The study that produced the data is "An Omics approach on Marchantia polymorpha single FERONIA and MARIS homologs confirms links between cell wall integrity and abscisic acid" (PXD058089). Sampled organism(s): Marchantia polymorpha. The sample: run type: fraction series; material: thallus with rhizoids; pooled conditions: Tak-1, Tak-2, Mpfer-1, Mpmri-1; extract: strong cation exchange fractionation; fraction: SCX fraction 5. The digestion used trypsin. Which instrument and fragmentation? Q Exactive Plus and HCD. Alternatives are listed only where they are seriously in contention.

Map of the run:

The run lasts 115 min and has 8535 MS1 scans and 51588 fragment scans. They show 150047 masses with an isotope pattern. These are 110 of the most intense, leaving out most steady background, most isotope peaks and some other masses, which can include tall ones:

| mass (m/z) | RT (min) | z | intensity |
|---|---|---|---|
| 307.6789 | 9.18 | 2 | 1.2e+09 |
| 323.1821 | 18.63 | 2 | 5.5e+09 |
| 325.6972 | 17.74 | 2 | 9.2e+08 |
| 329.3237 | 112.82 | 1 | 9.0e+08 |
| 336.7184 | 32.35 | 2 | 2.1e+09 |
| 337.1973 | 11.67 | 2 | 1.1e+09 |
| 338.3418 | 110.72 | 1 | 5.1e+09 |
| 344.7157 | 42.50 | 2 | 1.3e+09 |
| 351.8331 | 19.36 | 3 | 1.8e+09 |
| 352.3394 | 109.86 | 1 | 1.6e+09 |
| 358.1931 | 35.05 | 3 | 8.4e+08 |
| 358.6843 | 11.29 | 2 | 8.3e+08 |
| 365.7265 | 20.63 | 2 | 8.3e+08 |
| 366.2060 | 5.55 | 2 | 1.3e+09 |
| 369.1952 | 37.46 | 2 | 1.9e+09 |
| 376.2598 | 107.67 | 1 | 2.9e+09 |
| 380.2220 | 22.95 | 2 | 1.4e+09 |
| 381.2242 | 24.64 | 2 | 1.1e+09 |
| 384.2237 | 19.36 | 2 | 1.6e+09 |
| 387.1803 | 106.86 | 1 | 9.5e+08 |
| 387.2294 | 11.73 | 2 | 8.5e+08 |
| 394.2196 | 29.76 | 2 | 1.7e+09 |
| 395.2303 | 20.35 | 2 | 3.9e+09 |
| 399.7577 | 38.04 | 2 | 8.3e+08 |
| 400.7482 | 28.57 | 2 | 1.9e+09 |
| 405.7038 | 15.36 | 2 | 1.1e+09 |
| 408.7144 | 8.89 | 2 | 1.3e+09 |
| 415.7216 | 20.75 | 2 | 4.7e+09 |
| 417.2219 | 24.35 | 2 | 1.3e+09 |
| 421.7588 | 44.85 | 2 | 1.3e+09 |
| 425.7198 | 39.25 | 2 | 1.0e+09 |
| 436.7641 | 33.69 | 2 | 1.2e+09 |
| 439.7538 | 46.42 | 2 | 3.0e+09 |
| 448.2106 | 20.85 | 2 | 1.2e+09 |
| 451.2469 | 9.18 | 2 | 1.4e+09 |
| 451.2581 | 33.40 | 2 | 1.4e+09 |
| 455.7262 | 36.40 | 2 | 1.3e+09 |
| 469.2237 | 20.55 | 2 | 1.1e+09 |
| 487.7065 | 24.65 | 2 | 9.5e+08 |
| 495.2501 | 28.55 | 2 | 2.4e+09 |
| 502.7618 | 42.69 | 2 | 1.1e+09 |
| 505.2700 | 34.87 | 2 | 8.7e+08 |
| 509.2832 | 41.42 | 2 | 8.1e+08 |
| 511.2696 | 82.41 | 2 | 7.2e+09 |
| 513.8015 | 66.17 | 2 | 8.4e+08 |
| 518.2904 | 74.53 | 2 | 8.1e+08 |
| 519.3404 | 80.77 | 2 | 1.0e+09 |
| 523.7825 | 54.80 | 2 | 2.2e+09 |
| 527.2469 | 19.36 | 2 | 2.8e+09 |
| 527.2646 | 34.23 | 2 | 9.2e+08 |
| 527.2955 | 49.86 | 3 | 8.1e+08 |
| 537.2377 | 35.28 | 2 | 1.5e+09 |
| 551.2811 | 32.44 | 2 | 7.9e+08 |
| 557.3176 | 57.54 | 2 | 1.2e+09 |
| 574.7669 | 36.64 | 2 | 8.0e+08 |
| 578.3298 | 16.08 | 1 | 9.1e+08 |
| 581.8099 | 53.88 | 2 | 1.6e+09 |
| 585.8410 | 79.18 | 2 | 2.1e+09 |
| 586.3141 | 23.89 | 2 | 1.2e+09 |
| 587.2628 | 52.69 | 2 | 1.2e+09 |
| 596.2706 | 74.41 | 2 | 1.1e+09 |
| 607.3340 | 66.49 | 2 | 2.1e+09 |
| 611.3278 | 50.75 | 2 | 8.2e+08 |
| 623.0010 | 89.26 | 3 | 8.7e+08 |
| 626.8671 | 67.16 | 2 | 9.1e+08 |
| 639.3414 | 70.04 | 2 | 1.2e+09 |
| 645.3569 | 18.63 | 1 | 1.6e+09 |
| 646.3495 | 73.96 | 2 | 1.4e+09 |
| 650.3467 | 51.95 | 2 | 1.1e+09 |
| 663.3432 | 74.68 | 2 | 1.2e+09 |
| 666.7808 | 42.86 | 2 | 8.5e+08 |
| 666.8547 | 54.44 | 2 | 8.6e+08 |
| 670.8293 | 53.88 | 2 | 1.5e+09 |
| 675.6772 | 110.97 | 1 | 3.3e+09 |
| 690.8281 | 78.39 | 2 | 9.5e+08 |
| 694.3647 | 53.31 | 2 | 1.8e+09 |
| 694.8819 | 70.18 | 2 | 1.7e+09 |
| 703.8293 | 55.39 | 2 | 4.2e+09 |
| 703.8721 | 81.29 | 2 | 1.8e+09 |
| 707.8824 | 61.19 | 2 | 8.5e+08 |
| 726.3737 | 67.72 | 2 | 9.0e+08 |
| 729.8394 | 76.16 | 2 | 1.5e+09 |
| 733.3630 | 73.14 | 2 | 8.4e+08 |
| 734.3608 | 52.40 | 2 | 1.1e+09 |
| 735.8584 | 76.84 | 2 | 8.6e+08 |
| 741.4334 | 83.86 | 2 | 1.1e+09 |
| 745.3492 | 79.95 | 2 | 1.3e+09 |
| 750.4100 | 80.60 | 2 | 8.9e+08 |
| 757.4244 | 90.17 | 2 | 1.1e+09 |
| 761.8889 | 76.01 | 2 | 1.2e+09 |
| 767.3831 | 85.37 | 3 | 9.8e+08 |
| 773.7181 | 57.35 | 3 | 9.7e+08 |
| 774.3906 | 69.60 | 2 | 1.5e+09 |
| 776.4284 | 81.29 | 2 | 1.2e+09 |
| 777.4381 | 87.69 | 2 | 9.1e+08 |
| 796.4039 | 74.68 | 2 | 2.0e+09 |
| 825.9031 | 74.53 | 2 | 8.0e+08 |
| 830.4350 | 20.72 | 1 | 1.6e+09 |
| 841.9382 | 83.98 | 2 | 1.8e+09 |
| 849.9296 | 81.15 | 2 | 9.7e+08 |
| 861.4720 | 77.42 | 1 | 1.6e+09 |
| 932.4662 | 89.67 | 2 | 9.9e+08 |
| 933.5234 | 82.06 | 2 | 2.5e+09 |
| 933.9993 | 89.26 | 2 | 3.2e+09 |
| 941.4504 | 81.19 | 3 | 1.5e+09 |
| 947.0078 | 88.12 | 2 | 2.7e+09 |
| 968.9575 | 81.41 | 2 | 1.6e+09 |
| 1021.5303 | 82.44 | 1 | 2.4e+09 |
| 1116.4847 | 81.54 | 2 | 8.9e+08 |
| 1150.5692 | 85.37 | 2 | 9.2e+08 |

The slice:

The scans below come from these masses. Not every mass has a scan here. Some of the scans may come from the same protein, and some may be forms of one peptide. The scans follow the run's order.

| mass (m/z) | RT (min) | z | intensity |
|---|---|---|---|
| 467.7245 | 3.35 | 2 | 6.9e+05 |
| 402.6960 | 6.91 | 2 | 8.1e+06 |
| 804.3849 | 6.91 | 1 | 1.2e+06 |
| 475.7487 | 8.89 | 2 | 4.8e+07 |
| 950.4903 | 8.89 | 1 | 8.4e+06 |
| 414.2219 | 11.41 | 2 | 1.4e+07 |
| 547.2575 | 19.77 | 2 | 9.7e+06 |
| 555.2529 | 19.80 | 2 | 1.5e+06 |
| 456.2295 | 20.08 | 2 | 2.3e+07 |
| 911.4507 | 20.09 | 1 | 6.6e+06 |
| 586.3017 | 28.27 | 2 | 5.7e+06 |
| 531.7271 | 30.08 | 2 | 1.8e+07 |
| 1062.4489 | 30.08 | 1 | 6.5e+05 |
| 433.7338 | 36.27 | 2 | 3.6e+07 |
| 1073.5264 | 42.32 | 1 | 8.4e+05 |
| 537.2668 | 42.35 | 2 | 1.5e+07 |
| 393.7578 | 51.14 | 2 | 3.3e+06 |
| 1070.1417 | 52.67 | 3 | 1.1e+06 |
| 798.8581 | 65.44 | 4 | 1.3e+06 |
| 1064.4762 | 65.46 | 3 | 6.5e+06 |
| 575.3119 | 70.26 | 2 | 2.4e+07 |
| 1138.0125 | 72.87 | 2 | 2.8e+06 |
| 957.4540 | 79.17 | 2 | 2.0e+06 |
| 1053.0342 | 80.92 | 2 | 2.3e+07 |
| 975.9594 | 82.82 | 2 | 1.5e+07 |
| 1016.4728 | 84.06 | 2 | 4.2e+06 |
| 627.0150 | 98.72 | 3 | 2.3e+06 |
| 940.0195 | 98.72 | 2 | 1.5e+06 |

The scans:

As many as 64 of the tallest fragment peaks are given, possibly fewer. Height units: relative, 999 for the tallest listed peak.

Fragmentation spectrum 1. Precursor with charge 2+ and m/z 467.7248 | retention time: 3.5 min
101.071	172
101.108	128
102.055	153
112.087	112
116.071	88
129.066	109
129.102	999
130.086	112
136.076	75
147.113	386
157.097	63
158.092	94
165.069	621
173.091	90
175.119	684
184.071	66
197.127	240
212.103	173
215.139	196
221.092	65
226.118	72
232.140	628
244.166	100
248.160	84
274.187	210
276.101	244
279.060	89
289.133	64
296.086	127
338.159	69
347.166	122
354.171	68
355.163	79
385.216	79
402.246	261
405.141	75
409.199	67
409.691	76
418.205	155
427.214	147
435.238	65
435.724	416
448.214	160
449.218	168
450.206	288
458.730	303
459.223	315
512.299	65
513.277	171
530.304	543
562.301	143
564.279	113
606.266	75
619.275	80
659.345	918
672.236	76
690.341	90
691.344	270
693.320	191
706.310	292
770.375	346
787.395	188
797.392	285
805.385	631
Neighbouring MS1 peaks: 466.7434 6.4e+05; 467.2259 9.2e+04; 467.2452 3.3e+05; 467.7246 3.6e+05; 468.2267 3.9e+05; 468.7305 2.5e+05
Fragment matches: {"659.345": "y5", "175.119": "y1", "530.304": "y4", "435.724": "precursor-CH4SO^2", "770.375": "y6-NH3", "402.246": "y3", "276.101": "b2", "274.187": "y2", "212.103": "b2-CH4SO", "101.071": "immonium Q", "513.277": "y4-NH3", "102.055": "immonium E", "112.087": "immonium R-NH3", "158.092": "y1-NH3", "385.216": "y3-NH3", "405.141": "b3"}
Possible sequences:
- M(+15.99)QEQQVR - 0.99
From: TCP domain-containing protein (Mp_7g09490, A0AAF6BXS8)

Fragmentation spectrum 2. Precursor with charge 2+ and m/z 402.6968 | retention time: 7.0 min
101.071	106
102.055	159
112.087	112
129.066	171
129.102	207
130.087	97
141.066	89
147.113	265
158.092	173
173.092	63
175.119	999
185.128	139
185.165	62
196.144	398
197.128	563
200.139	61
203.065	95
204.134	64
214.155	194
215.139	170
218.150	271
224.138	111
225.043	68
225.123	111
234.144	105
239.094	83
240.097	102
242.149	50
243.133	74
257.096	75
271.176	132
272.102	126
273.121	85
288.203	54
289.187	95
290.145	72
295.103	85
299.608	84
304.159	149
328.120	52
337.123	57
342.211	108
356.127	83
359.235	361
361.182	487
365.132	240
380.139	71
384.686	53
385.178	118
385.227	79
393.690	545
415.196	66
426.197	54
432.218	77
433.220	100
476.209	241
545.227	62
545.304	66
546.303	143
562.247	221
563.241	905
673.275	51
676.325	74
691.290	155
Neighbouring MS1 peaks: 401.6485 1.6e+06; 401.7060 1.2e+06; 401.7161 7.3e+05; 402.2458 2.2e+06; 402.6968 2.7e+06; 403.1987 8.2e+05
Fragment matches: {"175.119": "y1", "563.241": "y5", "393.690": "precursor-H2O^2", "361.182": "y3", "476.209": "y4", "214.155": "a2", "158.092": "y1-NH3", "112.087": "immonium R-NH3", "225.123": "b2-NH3", "224.138": "b2-H2O", "101.071": "a1", "203.065": "SD internal", "273.121": "y2-NH3", "676.325": "y6", "290.145": "y2", "545.227": "y5-H2O", "426.197": "b4-H2O", "242.149": "b2"}
Possible sequences:
- QLSDADR - 0.99
From: Uncharacterized protein (Mp_1g18110, A0AAF6ARF9)

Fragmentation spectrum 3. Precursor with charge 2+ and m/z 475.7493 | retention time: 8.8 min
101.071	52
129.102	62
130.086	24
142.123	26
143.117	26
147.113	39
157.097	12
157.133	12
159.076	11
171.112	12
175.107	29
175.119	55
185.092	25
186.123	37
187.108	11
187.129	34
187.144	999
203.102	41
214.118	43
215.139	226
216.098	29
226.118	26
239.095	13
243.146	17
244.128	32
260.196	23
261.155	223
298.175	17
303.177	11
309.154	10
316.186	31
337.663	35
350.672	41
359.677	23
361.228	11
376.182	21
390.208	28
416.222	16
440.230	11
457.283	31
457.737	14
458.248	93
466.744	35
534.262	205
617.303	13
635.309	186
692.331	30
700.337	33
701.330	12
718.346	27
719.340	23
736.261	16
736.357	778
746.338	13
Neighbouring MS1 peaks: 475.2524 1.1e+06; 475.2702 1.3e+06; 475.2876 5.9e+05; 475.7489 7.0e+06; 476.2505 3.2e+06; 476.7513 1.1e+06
Fragment matches: {"187.144": "a2", "736.357": "y8", "215.139": "b2", "534.262": "y6", "635.309": "y7", "175.119": "y1", "203.102": "TT internal", "466.744": "precursor-H2O^2", "316.186": "b3", "175.107": "TT-CO internal", "216.098": "SGA internal", "390.208": "y4", "718.346": "y8-H2O", "185.092": "TT-H2O internal", "359.677": "y8-H2O^2", "298.175": "b3-H2O", "416.222": "y9-H2O^2", "617.303": "y7-H2O", "303.177": "y3", "159.076": "TG internal", "309.154": "y7-H2O^2"}
Possible sequences:
- TITTGSSGAR - 0.99
From: Uncharacterized protein (Mp_1g18110, A0AAF6ARF9)

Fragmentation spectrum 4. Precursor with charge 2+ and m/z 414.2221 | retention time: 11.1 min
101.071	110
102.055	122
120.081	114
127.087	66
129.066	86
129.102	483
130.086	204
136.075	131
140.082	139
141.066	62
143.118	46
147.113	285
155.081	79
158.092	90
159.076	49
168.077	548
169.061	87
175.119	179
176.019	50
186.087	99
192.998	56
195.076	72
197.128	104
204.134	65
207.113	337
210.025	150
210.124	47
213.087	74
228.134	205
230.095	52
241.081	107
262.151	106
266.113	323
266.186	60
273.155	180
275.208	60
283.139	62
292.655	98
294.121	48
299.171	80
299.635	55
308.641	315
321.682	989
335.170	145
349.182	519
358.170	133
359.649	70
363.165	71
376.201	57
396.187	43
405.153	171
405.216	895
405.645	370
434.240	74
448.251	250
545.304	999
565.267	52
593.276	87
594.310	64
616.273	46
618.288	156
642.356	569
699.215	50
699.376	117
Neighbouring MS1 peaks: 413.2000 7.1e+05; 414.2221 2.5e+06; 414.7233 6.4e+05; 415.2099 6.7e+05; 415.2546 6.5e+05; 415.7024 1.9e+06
Fragment matches: {"545.304": "y5", "321.682": "y6^2", "405.216": "precursor-H2O^2", "642.356": "y6", "168.077": "b2-H2O", "349.182": "y3", "266.113": "b3-NH3", "448.251": "y4", "273.155": "y5^2", "175.119": "y1", "699.376": "y7", "101.071": "a1", "262.151": "y2", "197.128": "PV internal", "186.087": "b2", "158.092": "a2", "169.061": "b2-NH3", "155.081": "GP internal", "363.165": "b4-NH3", "127.087": "GP-CO internal", "283.139": "b3"}
Possible sequences:
- QGPPVSSR - 0.99
From: Uncharacterized protein (Mp_1g18110, A0AAF6ARF9)

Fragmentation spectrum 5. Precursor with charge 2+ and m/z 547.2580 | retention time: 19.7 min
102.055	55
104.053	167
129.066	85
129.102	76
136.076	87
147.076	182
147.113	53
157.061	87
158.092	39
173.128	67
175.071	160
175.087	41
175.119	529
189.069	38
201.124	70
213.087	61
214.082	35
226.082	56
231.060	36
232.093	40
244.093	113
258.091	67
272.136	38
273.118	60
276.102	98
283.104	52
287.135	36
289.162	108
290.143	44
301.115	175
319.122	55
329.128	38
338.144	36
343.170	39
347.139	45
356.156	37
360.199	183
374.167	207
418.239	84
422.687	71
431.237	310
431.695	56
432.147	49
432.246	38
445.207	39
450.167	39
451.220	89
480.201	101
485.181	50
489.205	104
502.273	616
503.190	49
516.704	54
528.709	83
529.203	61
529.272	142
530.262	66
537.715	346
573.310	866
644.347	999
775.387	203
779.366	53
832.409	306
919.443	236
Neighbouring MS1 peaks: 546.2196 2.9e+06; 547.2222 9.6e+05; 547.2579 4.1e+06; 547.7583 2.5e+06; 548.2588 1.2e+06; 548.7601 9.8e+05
Fragment matches: {"644.347": "y8", "573.310": "y7", "502.273": "y6", "175.119": "y1", "431.237": "y5", "832.409": "y10", "919.443": "y11", "775.387": "y9", "360.199": "y4", "147.076": "a2", "301.115": "b4-H2O", "104.053": "immonium M", "175.071": "b2", "244.093": "b3-H2O", "289.162": "y3", "276.102": "SGM internal", "451.220": "y11-H2O^2", "157.061": "b2-H2O", "129.066": "AG internal", "258.091": "SGM-H2O internal", "319.122": "b4", "503.190": "b6-H2O", "347.139": "SGMA internal", "232.093": "SSG internal", "343.170": "y4-NH3", "450.167": "b5", "158.092": "y1-NH3", "272.136": "y3-NH3", "189.069": "GM internal", "214.082": "SSG-H2O internal"}
Possible sequences:
- SSSGMAAAAAGGR - 0.99
From: TCP domain-containing protein (Mp_7g09490, A0AAF6BXS8)

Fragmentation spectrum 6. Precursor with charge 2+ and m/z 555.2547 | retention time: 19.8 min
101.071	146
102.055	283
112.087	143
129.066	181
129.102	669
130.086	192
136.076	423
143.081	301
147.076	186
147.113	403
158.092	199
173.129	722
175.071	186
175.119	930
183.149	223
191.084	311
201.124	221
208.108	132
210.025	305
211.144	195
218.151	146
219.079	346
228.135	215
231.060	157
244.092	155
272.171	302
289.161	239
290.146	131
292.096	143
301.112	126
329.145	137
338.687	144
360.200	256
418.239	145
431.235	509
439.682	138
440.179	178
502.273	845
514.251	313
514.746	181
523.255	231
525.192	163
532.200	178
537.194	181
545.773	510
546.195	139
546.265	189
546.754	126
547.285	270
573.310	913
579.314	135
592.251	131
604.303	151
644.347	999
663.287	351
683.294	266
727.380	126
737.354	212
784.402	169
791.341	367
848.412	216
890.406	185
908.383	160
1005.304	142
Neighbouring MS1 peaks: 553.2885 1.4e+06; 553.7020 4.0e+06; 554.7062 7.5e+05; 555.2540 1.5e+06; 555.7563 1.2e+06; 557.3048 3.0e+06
Relative to scan 5, this peptide measures about 15.99 Da heavier. Shared peaks include that scan's b2, y1, y3, y4, y5, y6, y7 and y8. Shifted by that mass: scan 5's y10 to 848.412.
Fragment matches: {"644.347": "y8", "175.119": "y1", "573.310": "y7", "502.273": "y6", "431.235": "y5", "360.200": "y4", "289.161": "y3", "523.255": "precursor-CH4SO^2", "848.412": "y10", "158.092": "y1-NH3", "175.071": "b2", "147.076": "a2", "537.194": "b6", "784.402": "y10-CH4SO", "244.092": "b3-H2O", "292.096": "SGM(+15.99) internal", "112.087": "immonium R-NH3", "727.380": "y9-CH4SO", "301.112": "b4-H2O"}
Possible sequences:
- SSSGM(+15.99)AAAAAGGR - 0.99
From: TCP domain-containing protein (Mp_7g09490, A0AAF6BXS8)

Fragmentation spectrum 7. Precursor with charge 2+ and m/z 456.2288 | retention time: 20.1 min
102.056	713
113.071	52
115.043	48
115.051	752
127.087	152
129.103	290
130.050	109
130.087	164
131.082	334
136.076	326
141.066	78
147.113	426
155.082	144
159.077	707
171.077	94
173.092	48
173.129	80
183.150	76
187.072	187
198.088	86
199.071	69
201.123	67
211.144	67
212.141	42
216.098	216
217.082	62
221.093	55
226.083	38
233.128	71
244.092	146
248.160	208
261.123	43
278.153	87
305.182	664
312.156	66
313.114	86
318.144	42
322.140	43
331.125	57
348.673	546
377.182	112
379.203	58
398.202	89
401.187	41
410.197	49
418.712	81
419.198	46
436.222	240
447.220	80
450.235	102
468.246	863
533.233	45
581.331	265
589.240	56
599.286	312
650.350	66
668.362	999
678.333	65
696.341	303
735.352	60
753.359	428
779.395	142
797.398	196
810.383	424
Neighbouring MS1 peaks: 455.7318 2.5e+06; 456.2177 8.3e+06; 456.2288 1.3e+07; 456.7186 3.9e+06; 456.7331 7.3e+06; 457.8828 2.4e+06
Fragment matches: {"668.362": "y6", "468.246": "y4", "115.051": "b2", "102.056": "immonium E", "159.077": "GT internal", "305.182": "y3", "147.113": "y1", "131.082": "GT-CO internal", "136.076": "immonium Y", "129.103": "y1-H2O", "581.331": "y5", "216.098": "a3", "248.160": "y2", "797.398": "y7", "187.072": "GE internal", "130.087": "y1-NH3", "244.092": "b3", "779.395": "y7-H2O", "450.235": "y4-H2O", "313.114": "b4-H2O", "418.712": "y8-H2O^2", "447.220": "precursor-H2O^2", "173.129": "SI-CO internal", "141.066": "GT-H2O internal", "199.071": "ES-H2O internal", "201.123": "SI internal", "650.350": "y6-H2O", "217.082": "ES internal", "331.125": "b4", "221.093": "YG internal", "322.140": "YGT internal", "226.083": "b3-H2O"}
Possible sequences:
- GGESIYGTK - 0.99
From: Peptidyl-prolyl cis-trans isomerase (Mp_1g21570, A0AAF6ASR4)

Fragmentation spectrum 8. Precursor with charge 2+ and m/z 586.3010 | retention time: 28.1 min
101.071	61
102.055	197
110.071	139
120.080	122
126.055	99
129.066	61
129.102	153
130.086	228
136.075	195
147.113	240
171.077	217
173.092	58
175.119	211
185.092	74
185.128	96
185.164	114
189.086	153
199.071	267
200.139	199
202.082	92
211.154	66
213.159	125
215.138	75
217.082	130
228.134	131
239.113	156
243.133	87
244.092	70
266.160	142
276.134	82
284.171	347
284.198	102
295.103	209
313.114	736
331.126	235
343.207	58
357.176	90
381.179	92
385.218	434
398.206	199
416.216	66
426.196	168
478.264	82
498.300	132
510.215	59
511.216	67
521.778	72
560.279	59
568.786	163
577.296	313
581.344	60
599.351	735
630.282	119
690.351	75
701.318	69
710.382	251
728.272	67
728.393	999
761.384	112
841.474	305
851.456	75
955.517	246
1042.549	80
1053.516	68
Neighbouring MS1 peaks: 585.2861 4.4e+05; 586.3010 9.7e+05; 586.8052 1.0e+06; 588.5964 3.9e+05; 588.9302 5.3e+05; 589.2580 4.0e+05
Fragment matches: {"728.393": "y6", "313.114": "b3-H2O", "599.351": "y5", "385.218": "y3", "284.171": "y2", "577.296": "precursor-H2O^2", "841.474": "y7", "199.071": "b2-H2O", "710.382": "y6-H2O", "955.517": "y8", "147.113": "y1", "331.126": "b3", "130.086": "y1-NH3", "200.139": "NL-CO internal", "102.055": "a1", "426.196": "b4-H2O", "239.113": "TH internal", "129.102": "y1-H2O", "189.086": "a2", "266.160": "y2-H2O", "110.071": "immonium H", "498.300": "y4", "228.134": "NL internal", "217.082": "b2", "202.082": "SN internal", "357.176": "NLE internal", "243.133": "LE internal", "478.264": "y8^2", "1042.549": "y9", "215.138": "TI internal", "521.778": "y9^2", "581.344": "y5-H2O"}
Possible sequences:
- ESNLETITHK - 0.99
From: Peptidyl-prolyl cis-trans isomerase (Mp_1g21570, A0AAF6ASR4)

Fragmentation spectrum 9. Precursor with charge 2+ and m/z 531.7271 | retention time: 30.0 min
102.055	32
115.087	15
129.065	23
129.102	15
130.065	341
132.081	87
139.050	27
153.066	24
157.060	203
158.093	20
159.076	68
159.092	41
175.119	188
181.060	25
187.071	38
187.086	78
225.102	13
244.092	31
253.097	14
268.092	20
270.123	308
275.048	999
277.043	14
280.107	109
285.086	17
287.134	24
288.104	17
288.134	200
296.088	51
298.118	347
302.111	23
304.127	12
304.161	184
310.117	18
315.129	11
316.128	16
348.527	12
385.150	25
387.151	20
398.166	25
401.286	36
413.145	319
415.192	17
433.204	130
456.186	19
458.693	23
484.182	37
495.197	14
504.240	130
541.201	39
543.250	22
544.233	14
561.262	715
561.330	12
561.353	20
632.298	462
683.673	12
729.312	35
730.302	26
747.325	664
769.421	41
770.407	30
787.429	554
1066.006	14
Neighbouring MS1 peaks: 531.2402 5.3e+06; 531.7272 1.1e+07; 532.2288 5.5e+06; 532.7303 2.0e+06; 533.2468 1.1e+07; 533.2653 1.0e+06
Fragment matches: {"561.262": "y5", "747.325": "y7", "632.298": "y6", "298.118": "b2-H2O", "413.145": "b3-H2O", "288.134": "a2", "175.119": "y1", "304.161": "y2", "504.240": "y4", "433.204": "y3", "159.076": "DA-CO internal", "159.092": "immonium W", "541.201": "b5-H2O", "187.071": "DA internal", "484.182": "b4-H2O", "729.312": "y7-H2O", "102.055": "a1", "244.092": "DAG internal", "730.302": "y7-NH3", "287.134": "y2-NH3", "129.065": "AG internal", "458.693": "y8-NH3^2", "302.111": "WD internal", "543.250": "y5-H2O", "158.093": "y1-NH3", "387.151": "GAEE internal", "415.192": "y3-H2O", "316.128": "b2", "544.233": "y5-NH3", "315.129": "DAGA internal"}
Possible sequences:
- EWDAGAEER - 0.99
From: TCP domain-containing protein (Mp_7g09490, A0AAF6BXS8)

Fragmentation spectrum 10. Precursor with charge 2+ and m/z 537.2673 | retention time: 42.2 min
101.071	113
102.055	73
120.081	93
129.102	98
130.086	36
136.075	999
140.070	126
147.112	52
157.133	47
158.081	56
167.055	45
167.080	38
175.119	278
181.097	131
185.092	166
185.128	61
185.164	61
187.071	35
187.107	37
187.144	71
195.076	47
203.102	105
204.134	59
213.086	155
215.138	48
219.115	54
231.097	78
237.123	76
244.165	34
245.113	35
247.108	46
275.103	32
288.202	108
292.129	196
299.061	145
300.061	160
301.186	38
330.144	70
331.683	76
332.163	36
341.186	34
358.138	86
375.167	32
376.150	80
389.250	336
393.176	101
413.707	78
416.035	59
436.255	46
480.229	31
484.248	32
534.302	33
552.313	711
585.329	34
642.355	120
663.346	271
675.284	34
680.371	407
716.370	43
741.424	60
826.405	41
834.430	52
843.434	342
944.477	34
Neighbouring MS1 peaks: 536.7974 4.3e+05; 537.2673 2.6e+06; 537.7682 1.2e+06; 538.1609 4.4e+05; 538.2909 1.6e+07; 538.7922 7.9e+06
Fragment matches: {"136.075": "immonium Y", "552.313": "y4", "680.371": "y5", "843.434": "y6", "389.250": "y3", "175.119": "y1", "663.346": "y5-NH3", "292.129": "YQ internal", "213.086": "b2-H2O", "101.071": "immonium Q", "288.202": "y2", "203.102": "a2", "393.176": "TYQ internal", "376.150": "b3-H2O", "413.707": "y6-NH3^2", "231.097": "b2", "331.683": "y5-H2O^2", "102.055": "a1", "187.144": "TI-CO internal", "215.138": "TI internal", "826.405": "y6-NH3", "944.477": "y7", "534.302": "y4-H2O", "375.167": "TYQ-H2O internal"}
Possible sequences:
- ETYQYTIR - 0.99
From: Uncharacterized protein (Mp_1g18110, A0AAF6ARF9)

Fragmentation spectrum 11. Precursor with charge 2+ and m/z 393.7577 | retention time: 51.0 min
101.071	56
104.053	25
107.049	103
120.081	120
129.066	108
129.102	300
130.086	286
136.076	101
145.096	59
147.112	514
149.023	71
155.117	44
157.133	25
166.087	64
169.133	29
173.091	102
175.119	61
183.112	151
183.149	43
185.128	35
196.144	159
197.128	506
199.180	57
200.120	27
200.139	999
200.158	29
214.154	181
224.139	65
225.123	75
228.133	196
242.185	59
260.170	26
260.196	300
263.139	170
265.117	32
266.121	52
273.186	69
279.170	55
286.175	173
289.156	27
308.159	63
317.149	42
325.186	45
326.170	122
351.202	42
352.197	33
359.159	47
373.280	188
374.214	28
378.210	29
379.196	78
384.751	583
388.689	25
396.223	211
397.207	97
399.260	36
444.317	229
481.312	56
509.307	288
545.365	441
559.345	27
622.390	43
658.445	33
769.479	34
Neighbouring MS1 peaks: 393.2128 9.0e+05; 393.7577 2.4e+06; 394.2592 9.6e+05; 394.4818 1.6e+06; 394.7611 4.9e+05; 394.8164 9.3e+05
Fragment matches: {"384.751": "precursor-H2O^2", "147.112": "y1", "545.365": "y5", "260.196": "y2", "129.102": "y1-H2O", "509.307": "b5-H2O", "130.086": "y1-NH3", "444.317": "y4", "396.223": "b4-H2O", "373.280": "y3", "214.154": "a2", "286.175": "ITA internal", "326.170": "b3-NH3", "173.091": "TA internal", "397.207": "b4-NH3", "225.123": "b2-NH3", "273.186": "y5^2", "224.139": "b2-H2O", "145.096": "TA-CO internal", "242.185": "y2-H2O", "101.071": "a1", "325.186": "b3-H2O", "622.390": "b6-H2O", "399.260": "ITAL internal", "185.128": "AL internal", "658.445": "y6", "157.133": "AL-CO internal"}
Possible sequences:
- QITALLK - 0.99
From: Uncharacterized protein (Mp_1g18110, A0AAF6ARF9)

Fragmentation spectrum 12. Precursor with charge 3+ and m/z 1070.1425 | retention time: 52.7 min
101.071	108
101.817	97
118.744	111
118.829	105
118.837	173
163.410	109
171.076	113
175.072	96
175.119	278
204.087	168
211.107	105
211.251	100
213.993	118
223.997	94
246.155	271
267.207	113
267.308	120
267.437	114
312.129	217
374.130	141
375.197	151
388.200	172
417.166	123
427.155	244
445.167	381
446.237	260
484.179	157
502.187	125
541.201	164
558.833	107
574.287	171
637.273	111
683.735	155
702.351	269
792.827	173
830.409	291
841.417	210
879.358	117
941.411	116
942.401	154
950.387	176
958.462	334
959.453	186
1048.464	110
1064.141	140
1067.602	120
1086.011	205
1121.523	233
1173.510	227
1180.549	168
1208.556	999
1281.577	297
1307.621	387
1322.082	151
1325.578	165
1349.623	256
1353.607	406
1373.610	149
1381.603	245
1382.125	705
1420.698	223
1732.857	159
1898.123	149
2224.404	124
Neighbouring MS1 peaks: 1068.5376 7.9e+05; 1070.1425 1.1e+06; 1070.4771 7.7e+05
Fragment matches: {"1208.556": "y10", "1307.621": "y11", "445.167": "b6", "958.462": "y8", "830.409": "y7", "175.119": "y1", "246.155": "y2", "702.351": "y6", "446.237": "y4", "1349.623": "y26-CH4SO^2", "1381.603": "y26^2", "427.155": "b6-H2O", "1121.523": "y9", "1420.698": "y12", "1086.011": "y19^2", "950.387": "b21^2", "574.287": "y5", "541.201": "b8-H2O", "1732.857": "y15", "484.179": "b7-H2O", "375.197": "y3", "374.130": "b5", "502.187": "b7", "101.071": "immonium Q", "175.072": "a2"}
Possible sequences:
- DSGGGAGGSSDTSPHGM(+15.99)PSQLVSYQQQQAEAR as its M+2 isotope - 0.90
From: TCP domain-containing protein (Mp_7g09490, A0AAF6BXS8)

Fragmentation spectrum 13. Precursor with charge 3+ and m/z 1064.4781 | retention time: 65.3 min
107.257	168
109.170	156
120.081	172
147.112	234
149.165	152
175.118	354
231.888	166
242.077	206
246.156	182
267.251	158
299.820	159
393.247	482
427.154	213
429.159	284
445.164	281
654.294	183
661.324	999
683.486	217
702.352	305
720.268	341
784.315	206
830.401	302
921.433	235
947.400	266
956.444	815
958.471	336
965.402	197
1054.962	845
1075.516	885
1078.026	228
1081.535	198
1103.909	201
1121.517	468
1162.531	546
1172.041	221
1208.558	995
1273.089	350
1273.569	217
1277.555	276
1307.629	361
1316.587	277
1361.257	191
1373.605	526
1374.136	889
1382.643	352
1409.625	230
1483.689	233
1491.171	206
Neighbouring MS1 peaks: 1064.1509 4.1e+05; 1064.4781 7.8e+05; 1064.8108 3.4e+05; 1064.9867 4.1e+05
Fragment matches: {"1208.558": "y10", "1373.605": "y26^2", "1121.517": "y9", "1307.629": "y11", "175.118": "y1", "1273.089": "y23^2", "958.471": "y8", "702.352": "y6", "830.401": "y7", "445.164": "b6", "1316.587": "y24^2", "1078.026": "y19^2", "1172.041": "y21^2", "427.154": "b6-H2O", "242.077": "b3-H2O", "246.156": "y2"}
Possible sequences:
- DSGGGAGGSSDTSPHGMPSQLVSYQQQQAEAR as its M+1 isotope - 0.90
From: TCP domain-containing protein (Mp_7g09490, A0AAF6BXS8)

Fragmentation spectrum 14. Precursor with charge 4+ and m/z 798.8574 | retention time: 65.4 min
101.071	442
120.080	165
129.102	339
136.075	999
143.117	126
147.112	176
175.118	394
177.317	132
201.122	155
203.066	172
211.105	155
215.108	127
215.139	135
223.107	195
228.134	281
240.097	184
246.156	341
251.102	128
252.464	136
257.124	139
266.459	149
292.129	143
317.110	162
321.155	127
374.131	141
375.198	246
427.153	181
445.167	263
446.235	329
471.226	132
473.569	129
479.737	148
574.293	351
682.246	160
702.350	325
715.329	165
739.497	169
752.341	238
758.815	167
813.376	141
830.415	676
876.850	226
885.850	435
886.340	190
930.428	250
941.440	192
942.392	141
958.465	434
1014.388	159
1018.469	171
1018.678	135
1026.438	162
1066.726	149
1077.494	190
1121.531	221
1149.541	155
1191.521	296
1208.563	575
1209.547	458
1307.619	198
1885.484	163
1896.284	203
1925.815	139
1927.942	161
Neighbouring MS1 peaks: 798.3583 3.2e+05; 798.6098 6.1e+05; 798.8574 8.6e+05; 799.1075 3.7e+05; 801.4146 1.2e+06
Fragment matches: {"136.075": "immonium Y", "830.415": "y7", "1208.563": "y10", "101.071": "immonium Q", "885.850": "b20^2", "958.465": "y8", "175.118": "y1", "574.293": "y5", "246.156": "y2", "446.235": "y4", "702.350": "y6", "445.167": "b6", "375.198": "y3", "876.850": "b20-H2O^2", "1121.531": "y9", "1307.619": "y11", "223.107": "SY-CO internal", "941.440": "y8-NH3", "427.153": "b6-H2O", "203.066": "b2", "1026.438": "b23-H2O^2", "317.110": "b4", "479.737": "y8^2", "292.129": "YQ internal", "942.392": "b21^2", "813.376": "y7-NH3", "374.131": "b5", "257.124": "QQ internal", "471.226": "y8-NH3^2", "251.102": "SY internal", "215.108": "y4-NH3^2"}
Possible sequences:
- DSGGGAGGSSDTSPHGMPSQLVSYQQQQAEAR as its M+2 isotope - 0.98
From: TCP domain-containing protein (Mp_7g09490, A0AAF6BXS8)

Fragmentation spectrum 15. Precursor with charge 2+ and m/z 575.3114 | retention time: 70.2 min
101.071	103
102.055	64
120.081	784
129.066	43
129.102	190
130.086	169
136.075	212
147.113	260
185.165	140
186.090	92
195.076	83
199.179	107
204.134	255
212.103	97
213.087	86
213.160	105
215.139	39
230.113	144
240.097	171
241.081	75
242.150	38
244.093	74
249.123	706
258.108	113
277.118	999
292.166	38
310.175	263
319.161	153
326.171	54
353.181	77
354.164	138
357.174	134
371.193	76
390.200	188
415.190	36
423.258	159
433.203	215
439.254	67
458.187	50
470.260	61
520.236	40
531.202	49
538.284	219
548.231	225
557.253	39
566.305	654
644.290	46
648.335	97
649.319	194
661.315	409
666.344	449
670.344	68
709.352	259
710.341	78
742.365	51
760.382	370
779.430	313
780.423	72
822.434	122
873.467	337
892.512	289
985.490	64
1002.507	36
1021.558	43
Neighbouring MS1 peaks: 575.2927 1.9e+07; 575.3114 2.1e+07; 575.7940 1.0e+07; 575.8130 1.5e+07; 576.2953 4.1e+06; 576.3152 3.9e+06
Fragment matches: {"566.305": "precursor-H2O^2", "666.344": "y5", "779.430": "y6", "892.512": "y7", "310.175": "y2", "147.113": "y1", "709.352": "b6-H2O", "538.284": "y4", "136.075": "immonium Y", "649.319": "y5-NH3", "129.102": "y1-H2O", "240.097": "b2-H2O", "130.086": "y1-NH3", "423.258": "y3", "230.113": "a2", "354.164": "b3-NH3", "357.174": "IQD internal", "822.434": "b7-H2O", "258.108": "b2", "101.071": "a1", "648.335": "y5-H2O", "710.341": "b6-NH3", "353.181": "b3-H2O", "371.193": "b3", "241.081": "b2-NH3", "244.093": "QD internal", "985.490": "b8-H2O", "102.055": "immonium E", "470.260": "LIQD internal", "1021.558": "y8", "520.236": "QDLY internal", "242.150": "IQ internal", "292.166": "y2-H2O"}
Possible sequences:
- QELIQDLYK - 0.99
From: Uncharacterized protein (Mp_1g18110, A0AAF6ARF9)

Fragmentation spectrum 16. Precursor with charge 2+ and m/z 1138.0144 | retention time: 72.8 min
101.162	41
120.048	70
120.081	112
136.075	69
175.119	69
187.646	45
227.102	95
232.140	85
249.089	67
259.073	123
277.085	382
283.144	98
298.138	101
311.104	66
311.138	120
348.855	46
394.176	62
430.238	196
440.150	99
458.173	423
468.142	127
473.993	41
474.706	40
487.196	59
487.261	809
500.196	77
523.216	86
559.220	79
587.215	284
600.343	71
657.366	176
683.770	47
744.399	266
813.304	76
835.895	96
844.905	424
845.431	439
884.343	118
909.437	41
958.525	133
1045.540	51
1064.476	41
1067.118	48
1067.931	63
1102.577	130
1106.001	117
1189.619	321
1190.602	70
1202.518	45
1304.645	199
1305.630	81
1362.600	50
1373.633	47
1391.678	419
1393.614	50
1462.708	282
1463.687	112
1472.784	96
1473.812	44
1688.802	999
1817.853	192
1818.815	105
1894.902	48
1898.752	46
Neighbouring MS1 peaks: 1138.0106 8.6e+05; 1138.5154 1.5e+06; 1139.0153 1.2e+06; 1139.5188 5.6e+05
Fragment matches: {"1688.802": "y18", "487.261": "y5", "844.905": "y18^2", "458.173": "b3", "1391.678": "y15", "277.085": "M(+15.99)E internal", "1189.619": "y13", "587.215": "b4", "1462.708": "y16", "744.399": "y8", "1304.645": "y14", "430.238": "y4", "1817.853": "y19", "657.366": "y7", "958.525": "y10", "1102.577": "y12", "259.073": "M(+15.99)E-H2O internal", "311.138": "b2", "884.343": "b7", "120.081": "immonium F", "298.138": "PEA internal", "440.150": "YM(+15.99)E internal", "283.144": "a2", "835.895": "y18-H2O^2", "227.102": "EP internal", "523.216": "b4-CH4SO", "232.140": "y2", "559.220": "a4", "500.196": "PEASD internal", "813.304": "b6", "600.343": "y6", "136.075": "immonium Y", "175.119": "y1", "249.089": "M(+15.99)E-CO internal", "311.104": "YM(+15.99) internal", "394.176": "b3-CH4SO", "909.437": "y19^2", "1064.476": "y21^2"}
Possible sequences:
- FYM(+15.99)EPEASDSGSLTSGIGPTGR - 0.99
From: Uncharacterized protein (Mp_1g18110, A0AAF6ARF9)

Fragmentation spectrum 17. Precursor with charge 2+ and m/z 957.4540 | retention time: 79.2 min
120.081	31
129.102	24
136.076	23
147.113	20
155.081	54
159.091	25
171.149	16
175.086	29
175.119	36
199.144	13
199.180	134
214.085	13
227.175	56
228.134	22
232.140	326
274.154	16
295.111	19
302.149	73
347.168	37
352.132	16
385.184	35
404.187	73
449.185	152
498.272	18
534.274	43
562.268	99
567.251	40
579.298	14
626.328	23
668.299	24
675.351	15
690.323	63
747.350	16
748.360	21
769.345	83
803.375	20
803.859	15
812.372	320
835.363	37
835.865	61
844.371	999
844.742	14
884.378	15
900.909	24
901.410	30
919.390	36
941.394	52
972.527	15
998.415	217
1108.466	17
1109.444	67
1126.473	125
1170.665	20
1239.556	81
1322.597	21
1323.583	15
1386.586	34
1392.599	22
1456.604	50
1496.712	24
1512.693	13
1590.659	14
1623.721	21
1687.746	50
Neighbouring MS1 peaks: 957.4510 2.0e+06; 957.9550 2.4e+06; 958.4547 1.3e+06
Fragment matches: {"844.371": "y16^2", "232.140": "y2", "812.372": "y16-CH4SO^2", "998.415": "y10", "449.185": "PGFM(+15.99) internal", "199.180": "a2", "1126.473": "y11", "562.268": "PGFM(+15.99)I internal", "769.345": "y7", "1239.556": "y12", "302.149": "PGF internal", "404.187": "y4", "1109.444": "y11-NH3", "690.323": "PGFM(+15.99)IQ internal", "835.865": "y16-NH3^2", "227.175": "b2", "155.081": "PG internal", "941.394": "y9", "1687.746": "y16", "567.251": "y5", "835.363": "y16-H2O^2", "347.168": "y3", "175.119": "y1", "1386.586": "y13", "120.081": "immonium F", "901.410": "y17^2 iso1", "668.299": "y6", "900.909": "y17^2", "136.076": "immonium Y", "1322.597": "y13-CH4SO", "295.111": "FM(+15.99) internal", "1108.466": "y11-H2O", "352.132": "GFM(+15.99) internal", "675.351": "b6", "884.378": "y8"}
Possible sequences:
- IIPGFM(+15.99)IQGGDTTYGN(+0.98)GR - 0.98
From: Peptidyl-prolyl cis-trans isomerase (Mp_1g21570, A0AAF6ASR4)

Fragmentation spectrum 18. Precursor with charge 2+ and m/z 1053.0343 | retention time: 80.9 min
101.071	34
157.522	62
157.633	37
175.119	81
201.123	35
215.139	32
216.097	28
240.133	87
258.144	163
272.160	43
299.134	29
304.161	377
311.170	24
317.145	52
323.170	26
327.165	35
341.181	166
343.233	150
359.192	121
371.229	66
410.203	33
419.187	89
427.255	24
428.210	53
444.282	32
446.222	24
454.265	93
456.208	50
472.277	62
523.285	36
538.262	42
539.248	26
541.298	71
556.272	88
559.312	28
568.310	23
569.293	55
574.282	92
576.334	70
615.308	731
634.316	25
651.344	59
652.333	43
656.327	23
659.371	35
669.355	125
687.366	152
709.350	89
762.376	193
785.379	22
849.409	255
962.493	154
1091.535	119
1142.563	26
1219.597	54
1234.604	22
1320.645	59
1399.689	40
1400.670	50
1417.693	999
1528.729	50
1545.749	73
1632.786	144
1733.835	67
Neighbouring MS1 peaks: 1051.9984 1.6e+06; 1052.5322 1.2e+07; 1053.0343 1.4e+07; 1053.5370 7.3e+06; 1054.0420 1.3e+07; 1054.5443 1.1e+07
Fragment matches: {"1417.693": "y12", "615.308": "y5", "304.161": "y2", "849.409": "y7", "762.376": "y6", "258.144": "b3", "962.493": "y8", "687.366": "b7", "343.233": "a4", "1632.786": "y14", "669.355": "b7-H2O", "359.192": "SGLT internal", "1091.535": "y9", "454.265": "b5-H2O", "709.350": "y12^2", "419.187": "y3", "240.133": "b3-H2O", "175.119": "y1", "1545.749": "y13", "541.298": "b6-H2O", "1733.835": "y15", "371.229": "b4", "472.277": "b5", "1320.645": "y11", "569.293": "PTQEL internal", "1219.597": "y10", "317.145": "TSQ internal", "1400.670": "y12-NH3", "1528.729": "y13-NH3", "456.208": "PTQE internal", "272.160": "GLT internal", "1399.689": "y12-H2O", "327.165": "QPT internal", "659.371": "a7", "201.123": "b2", "101.071": "immonium Q", "444.282": "a5", "215.139": "LT internal", "299.134": "TSQ-H2O internal", "559.312": "b6", "216.097": "SQ internal", "1142.563": "b11", "656.327": "PTQELS internal"}
Possible sequences:
- ISGLTSQPTQELSFPVDER as its M+1 isotope - 0.99
From: Uncharacterized protein (Mp_1g18110, A0AAF6ARF9)

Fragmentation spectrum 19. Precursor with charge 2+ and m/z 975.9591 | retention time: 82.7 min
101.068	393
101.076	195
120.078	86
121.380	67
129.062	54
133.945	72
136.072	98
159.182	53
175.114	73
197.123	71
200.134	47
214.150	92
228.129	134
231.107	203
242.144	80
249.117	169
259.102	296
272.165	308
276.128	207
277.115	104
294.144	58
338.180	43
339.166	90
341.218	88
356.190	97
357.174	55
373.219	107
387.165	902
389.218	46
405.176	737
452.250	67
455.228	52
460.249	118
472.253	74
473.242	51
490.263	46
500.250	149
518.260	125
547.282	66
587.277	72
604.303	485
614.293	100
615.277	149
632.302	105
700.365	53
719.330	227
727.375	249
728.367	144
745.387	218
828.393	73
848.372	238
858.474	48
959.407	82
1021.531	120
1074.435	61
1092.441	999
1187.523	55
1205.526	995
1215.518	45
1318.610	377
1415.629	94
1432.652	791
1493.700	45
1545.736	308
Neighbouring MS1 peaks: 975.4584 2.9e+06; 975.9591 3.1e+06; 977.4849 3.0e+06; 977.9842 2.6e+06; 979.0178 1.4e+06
Fragment matches: {"1092.441": "y10", "1205.526": "y11", "387.165": "b3-H2O", "1432.652": "y13", "405.176": "b3", "604.303": "y6", "1318.610": "y12", "1545.736": "y14", "727.375": "b6-H2O", "848.372": "y8", "719.330": "y7", "745.387": "b6", "500.250": "b4-H2O", "615.277": "b5-NH3", "518.260": "b4", "460.249": "y4", "373.219": "y3", "632.302": "b5", "277.115": "b2", "614.293": "b5-H2O", "356.190": "y3-NH3", "1415.629": "y13-NH3", "341.218": "INL internal", "959.407": "y9-H2O", "828.393": "y15-H2O^2", "587.277": "y6-NH3", "547.282": "y5", "1074.435": "y10-H2O", "1187.523": "y11-H2O", "858.474": "b7", "490.263": "a4", "389.218": "FQI internal"}
Possible sequences:
- EFQINLLDEEDGSSTPR as its M+1 isotope - 0.99
From: Uncharacterized protein (Mp_1g18110, A0AAF6ARF9)

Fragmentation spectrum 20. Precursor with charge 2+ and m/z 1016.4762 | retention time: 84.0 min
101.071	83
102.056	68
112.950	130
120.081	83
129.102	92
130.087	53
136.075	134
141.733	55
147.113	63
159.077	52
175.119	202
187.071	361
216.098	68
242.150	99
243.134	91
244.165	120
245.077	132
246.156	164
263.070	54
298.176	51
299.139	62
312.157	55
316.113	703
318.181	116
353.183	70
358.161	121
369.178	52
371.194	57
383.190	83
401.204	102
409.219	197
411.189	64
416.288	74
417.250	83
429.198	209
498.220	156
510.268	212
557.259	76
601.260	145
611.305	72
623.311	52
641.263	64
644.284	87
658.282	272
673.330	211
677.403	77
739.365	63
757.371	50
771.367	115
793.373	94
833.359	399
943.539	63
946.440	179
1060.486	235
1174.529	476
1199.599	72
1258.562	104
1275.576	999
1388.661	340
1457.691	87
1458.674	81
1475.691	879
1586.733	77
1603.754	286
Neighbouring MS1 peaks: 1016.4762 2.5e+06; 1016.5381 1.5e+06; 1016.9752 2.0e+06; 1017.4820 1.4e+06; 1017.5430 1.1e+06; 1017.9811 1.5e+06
Fragment matches: {"1275.576": "y10", "1475.691": "y12", "316.113": "b3", "1174.529": "y9", "833.359": "y6", "187.071": "b2", "1388.661": "y11", "1603.754": "y13", "1060.486": "y8", "510.268": "y4", "673.330": "y5", "429.198": "b4", "175.119": "y1", "409.219": "y3", "946.440": "y7", "246.156": "y2", "136.075": "immonium Y", "245.077": "DE internal", "358.161": "DEL internal", "401.204": "a4", "242.150": "LQ internal", "793.373": "y13-H2O^2", "243.134": "EL internal", "1457.691": "y12-H2O", "644.284": "b6", "101.071": "immonium Q", "1458.674": "y12-NH3", "1586.733": "y13-NH3", "557.259": "b5", "1199.599": "b11", "353.183": "ELQ-H2O internal", "216.098": "QS internal", "102.056": "immonium E", "411.189": "b4-H2O", "739.365": "b7-H2O", "371.194": "ELQ internal", "159.077": "a2", "757.371": "b7"}
Possible sequences:
- ADELQSLTNNLC(+57.02)YTYAR - 0.99
From: Uncharacterized protein (Mp_1g18110, A0AAF6ARF9)

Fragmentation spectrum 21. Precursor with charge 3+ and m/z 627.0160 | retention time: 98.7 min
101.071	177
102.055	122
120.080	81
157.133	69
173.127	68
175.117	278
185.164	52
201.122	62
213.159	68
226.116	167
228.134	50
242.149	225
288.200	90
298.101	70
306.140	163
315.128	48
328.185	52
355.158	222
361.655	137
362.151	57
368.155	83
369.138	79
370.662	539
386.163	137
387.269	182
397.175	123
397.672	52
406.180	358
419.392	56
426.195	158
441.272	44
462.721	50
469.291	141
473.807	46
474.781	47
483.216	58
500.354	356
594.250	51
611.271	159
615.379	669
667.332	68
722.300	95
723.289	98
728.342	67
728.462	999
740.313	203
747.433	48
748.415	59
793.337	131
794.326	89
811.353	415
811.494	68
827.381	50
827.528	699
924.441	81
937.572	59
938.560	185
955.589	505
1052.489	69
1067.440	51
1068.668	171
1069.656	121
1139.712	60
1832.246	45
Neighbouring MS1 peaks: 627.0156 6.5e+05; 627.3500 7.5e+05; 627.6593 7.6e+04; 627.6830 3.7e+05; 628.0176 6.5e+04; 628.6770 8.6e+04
Fragment matches: {"728.462": "y6", "827.528": "y7", "615.379": "y5", "955.589": "y8", "811.353": "b8", "500.354": "y4", "175.117": "y1", "242.149": "LQ internal", "355.158": "PQE internal", "740.313": "b7", "938.560": "y8-NH3", "387.269": "y3", "101.071": "a1", "1068.668": "y9", "226.116": "PQ internal", "611.271": "b6", "426.195": "APQE internal", "469.291": "y8-H2O^2", "386.163": "b4", "793.337": "b8-H2O", "102.055": "immonium E", "723.289": "b7-NH3", "722.300": "b7-H2O", "288.200": "y2", "794.326": "b8-NH3", "368.155": "b4-H2O", "924.441": "b9", "369.138": "b4-NH3", "298.101": "b3-NH3", "1052.489": "b10", "213.159": "VL internal", "667.332": "PQEALQ internal", "1139.712": "y10", "937.572": "y8-H2O", "483.216": "b5", "328.185": "VLD internal", "185.164": "VL-CO internal", "594.250": "b6-NH3", "228.134": "QV internal", "747.433": "y13^2", "315.128": "b3"}
Possible sequences:
- QADAPQEALQVLDIVLR - 0.99
From: Uncharacterized protein (Mp_1g18110, A0AAF6ARF9)

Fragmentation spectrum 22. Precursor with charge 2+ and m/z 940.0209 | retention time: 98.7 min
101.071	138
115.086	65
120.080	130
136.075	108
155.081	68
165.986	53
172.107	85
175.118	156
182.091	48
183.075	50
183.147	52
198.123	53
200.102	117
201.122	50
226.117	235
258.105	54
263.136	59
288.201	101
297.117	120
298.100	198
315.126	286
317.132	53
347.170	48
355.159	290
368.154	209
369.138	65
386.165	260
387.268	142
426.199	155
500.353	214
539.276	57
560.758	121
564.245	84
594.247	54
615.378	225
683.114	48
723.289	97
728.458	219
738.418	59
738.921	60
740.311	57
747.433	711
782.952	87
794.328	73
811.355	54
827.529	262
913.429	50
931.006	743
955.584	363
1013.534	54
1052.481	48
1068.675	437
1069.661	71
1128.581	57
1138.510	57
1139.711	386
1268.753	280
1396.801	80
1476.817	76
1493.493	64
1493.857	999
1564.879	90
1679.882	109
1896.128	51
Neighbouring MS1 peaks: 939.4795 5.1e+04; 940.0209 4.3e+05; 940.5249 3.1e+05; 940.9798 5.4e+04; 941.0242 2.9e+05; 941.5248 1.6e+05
The same neutral mass as scan 21, in a different charge state and at about the same time. Recurring here: that scan's y4, y5, y6, y7, y8, y9, y10 and y13^2.
Fragment matches: {"1493.857": "y13", "931.006": "precursor-H2O^2", "747.433": "y13^2", "1068.675": "y9", "1139.711": "y10", "955.584": "y8", "355.159": "PQE internal", "315.126": "b3", "1268.753": "y11", "827.529": "y7", "386.165": "b4", "226.117": "PQ internal", "615.378": "y5", "728.458": "y6", "500.353": "y4", "368.154": "b4-H2O", "298.100": "b3-NH3", "175.118": "y1", "387.268": "y3", "101.071": "a1", "297.117": "b3-H2O", "200.102": "b2", "288.201": "y2", "723.289": "b7-NH3", "1564.879": "y14", "782.952": "y14^2", "172.107": "a2", "1396.801": "y12", "1476.817": "y13-NH3", "794.328": "b8-NH3", "369.138": "b4-NH3", "738.921": "y13-NH3^2", "738.418": "y13-H2O^2", "740.311": "b7", "539.276": "PQEAL internal", "258.105": "QE internal", "594.247": "b6-NH3", "811.355": "b8", "198.123": "PQ-CO internal", "183.075": "b2-NH3", "1052.481": "b10", "182.091": "b2-H2O"}
Possible sequences:
- QADAPQEALQVLDIVLR - 0.99
From: Uncharacterized protein (Mp_1g18110, A0AAF6ARF9)

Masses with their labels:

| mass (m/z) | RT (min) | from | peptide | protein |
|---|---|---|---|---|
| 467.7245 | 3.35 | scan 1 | M(+15.99)QEQQVR | TCP domain-containing protein (A0AAF6BXS8) |
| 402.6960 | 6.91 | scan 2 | QLSDADR | Uncharacterized protein (A0AAF6ARF9) |
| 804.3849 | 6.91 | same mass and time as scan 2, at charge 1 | QLSDADR | Uncharacterized protein (A0AAF6ARF9) |
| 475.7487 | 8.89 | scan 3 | TITTGSSGAR | Uncharacterized protein (A0AAF6ARF9) |
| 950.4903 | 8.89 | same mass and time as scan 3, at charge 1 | TITTGSSGAR | Uncharacterized protein (A0AAF6ARF9) |
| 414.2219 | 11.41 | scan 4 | QGPPVSSR | Uncharacterized protein (A0AAF6ARF9) |
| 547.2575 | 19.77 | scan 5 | SSSGMAAAAAGGR | TCP domain-containing protein (A0AAF6BXS8) |
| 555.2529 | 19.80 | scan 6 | SSSGM(+15.99)AAAAAGGR | TCP domain-containing protein (A0AAF6BXS8) |
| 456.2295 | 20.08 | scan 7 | GGESIYGTK | Peptidyl-prolyl cis-trans isomerase (A0AAF6ASR4) |
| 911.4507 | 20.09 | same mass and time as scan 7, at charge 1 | GGESIYGTK | Peptidyl-prolyl cis-trans isomerase (A0AAF6ASR4) |
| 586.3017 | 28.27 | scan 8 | ESNLETITHK | Peptidyl-prolyl cis-trans isomerase (A0AAF6ASR4) |
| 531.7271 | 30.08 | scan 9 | EWDAGAEER | TCP domain-containing protein (A0AAF6BXS8) |
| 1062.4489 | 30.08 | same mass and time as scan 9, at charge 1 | EWDAGAEER | TCP domain-containing protein (A0AAF6BXS8) |
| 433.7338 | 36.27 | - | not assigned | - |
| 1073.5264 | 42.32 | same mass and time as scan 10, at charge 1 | ETYQYTIR | Uncharacterized protein (A0AAF6ARF9) |
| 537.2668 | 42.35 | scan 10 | ETYQYTIR | Uncharacterized protein (A0AAF6ARF9) |
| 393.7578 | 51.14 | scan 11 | QITALLK | Uncharacterized protein (A0AAF6ARF9) |
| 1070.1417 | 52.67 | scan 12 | DSGGGAGGSSDTSPHGM(+15.99)PSQLVSYQQQQAEAR as its M+2 isotope | TCP domain-containing protein (A0AAF6BXS8) |
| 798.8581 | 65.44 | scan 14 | DSGGGAGGSSDTSPHGMPSQLVSYQQQQAEAR as its M+2 isotope | TCP domain-containing protein (A0AAF6BXS8) |
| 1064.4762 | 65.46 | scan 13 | DSGGGAGGSSDTSPHGMPSQLVSYQQQQAEAR as its M+1 isotope | TCP domain-containing protein (A0AAF6BXS8) |
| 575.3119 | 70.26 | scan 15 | QELIQDLYK | Uncharacterized protein (A0AAF6ARF9) |
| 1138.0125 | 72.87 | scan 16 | FYM(+15.99)EPEASDSGSLTSGIGPTGR | Uncharacterized protein (A0AAF6ARF9) |
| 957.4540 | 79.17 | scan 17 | IIPGFM(+15.99)IQGGDTTYGN(+0.98)GR | Peptidyl-prolyl cis-trans isomerase (A0AAF6ASR4) |
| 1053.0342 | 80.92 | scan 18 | ISGLTSQPTQELSFPVDER as its M+1 isotope | Uncharacterized protein (A0AAF6ARF9) |
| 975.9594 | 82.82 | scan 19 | EFQINLLDEEDGSSTPR as its M+1 isotope | Uncharacterized protein (A0AAF6ARF9) |
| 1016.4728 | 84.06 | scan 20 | ADELQSLTNNLC(+57.02)YTYAR | Uncharacterized protein (A0AAF6ARF9) |
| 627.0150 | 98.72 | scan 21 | QADAPQEALQVLDIVLR | Uncharacterized protein (A0AAF6ARF9) |
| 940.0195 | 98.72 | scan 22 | QADAPQEALQVLDIVLR | Uncharacterized protein (A0AAF6ARF9) |

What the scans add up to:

- Scans 1, 5, 6, 9, 12, 13 and 14: 4 peptides of TCP domain-containing protein (Mp_7g09490, A0AAF6BXS8). These scans cover residues 132-163, 372-384, 409-415 and 422-430 of its 723 residues.
- Scans 2, 3, 4, 10, 11, 15, 16, 18, 19, 20, 21 and 22: 11 peptides of Uncharacterized protein (Mp_1g18110, A0AAF6ARF9). These scans cover residues 227-234, 325-341, 369-385, 463-469, 495-513, 525-532, 571-577, 857-865, 1012-1028 and 1051-1082 of its 1109 residues.
- Scans 7, 8 and 17: 3 peptides of Peptidyl-prolyl cis-trans isomerase (Mp_1g21570, A0AAF6ASR4). These scans cover residues 32-41 and 99-125 of its 209 residues.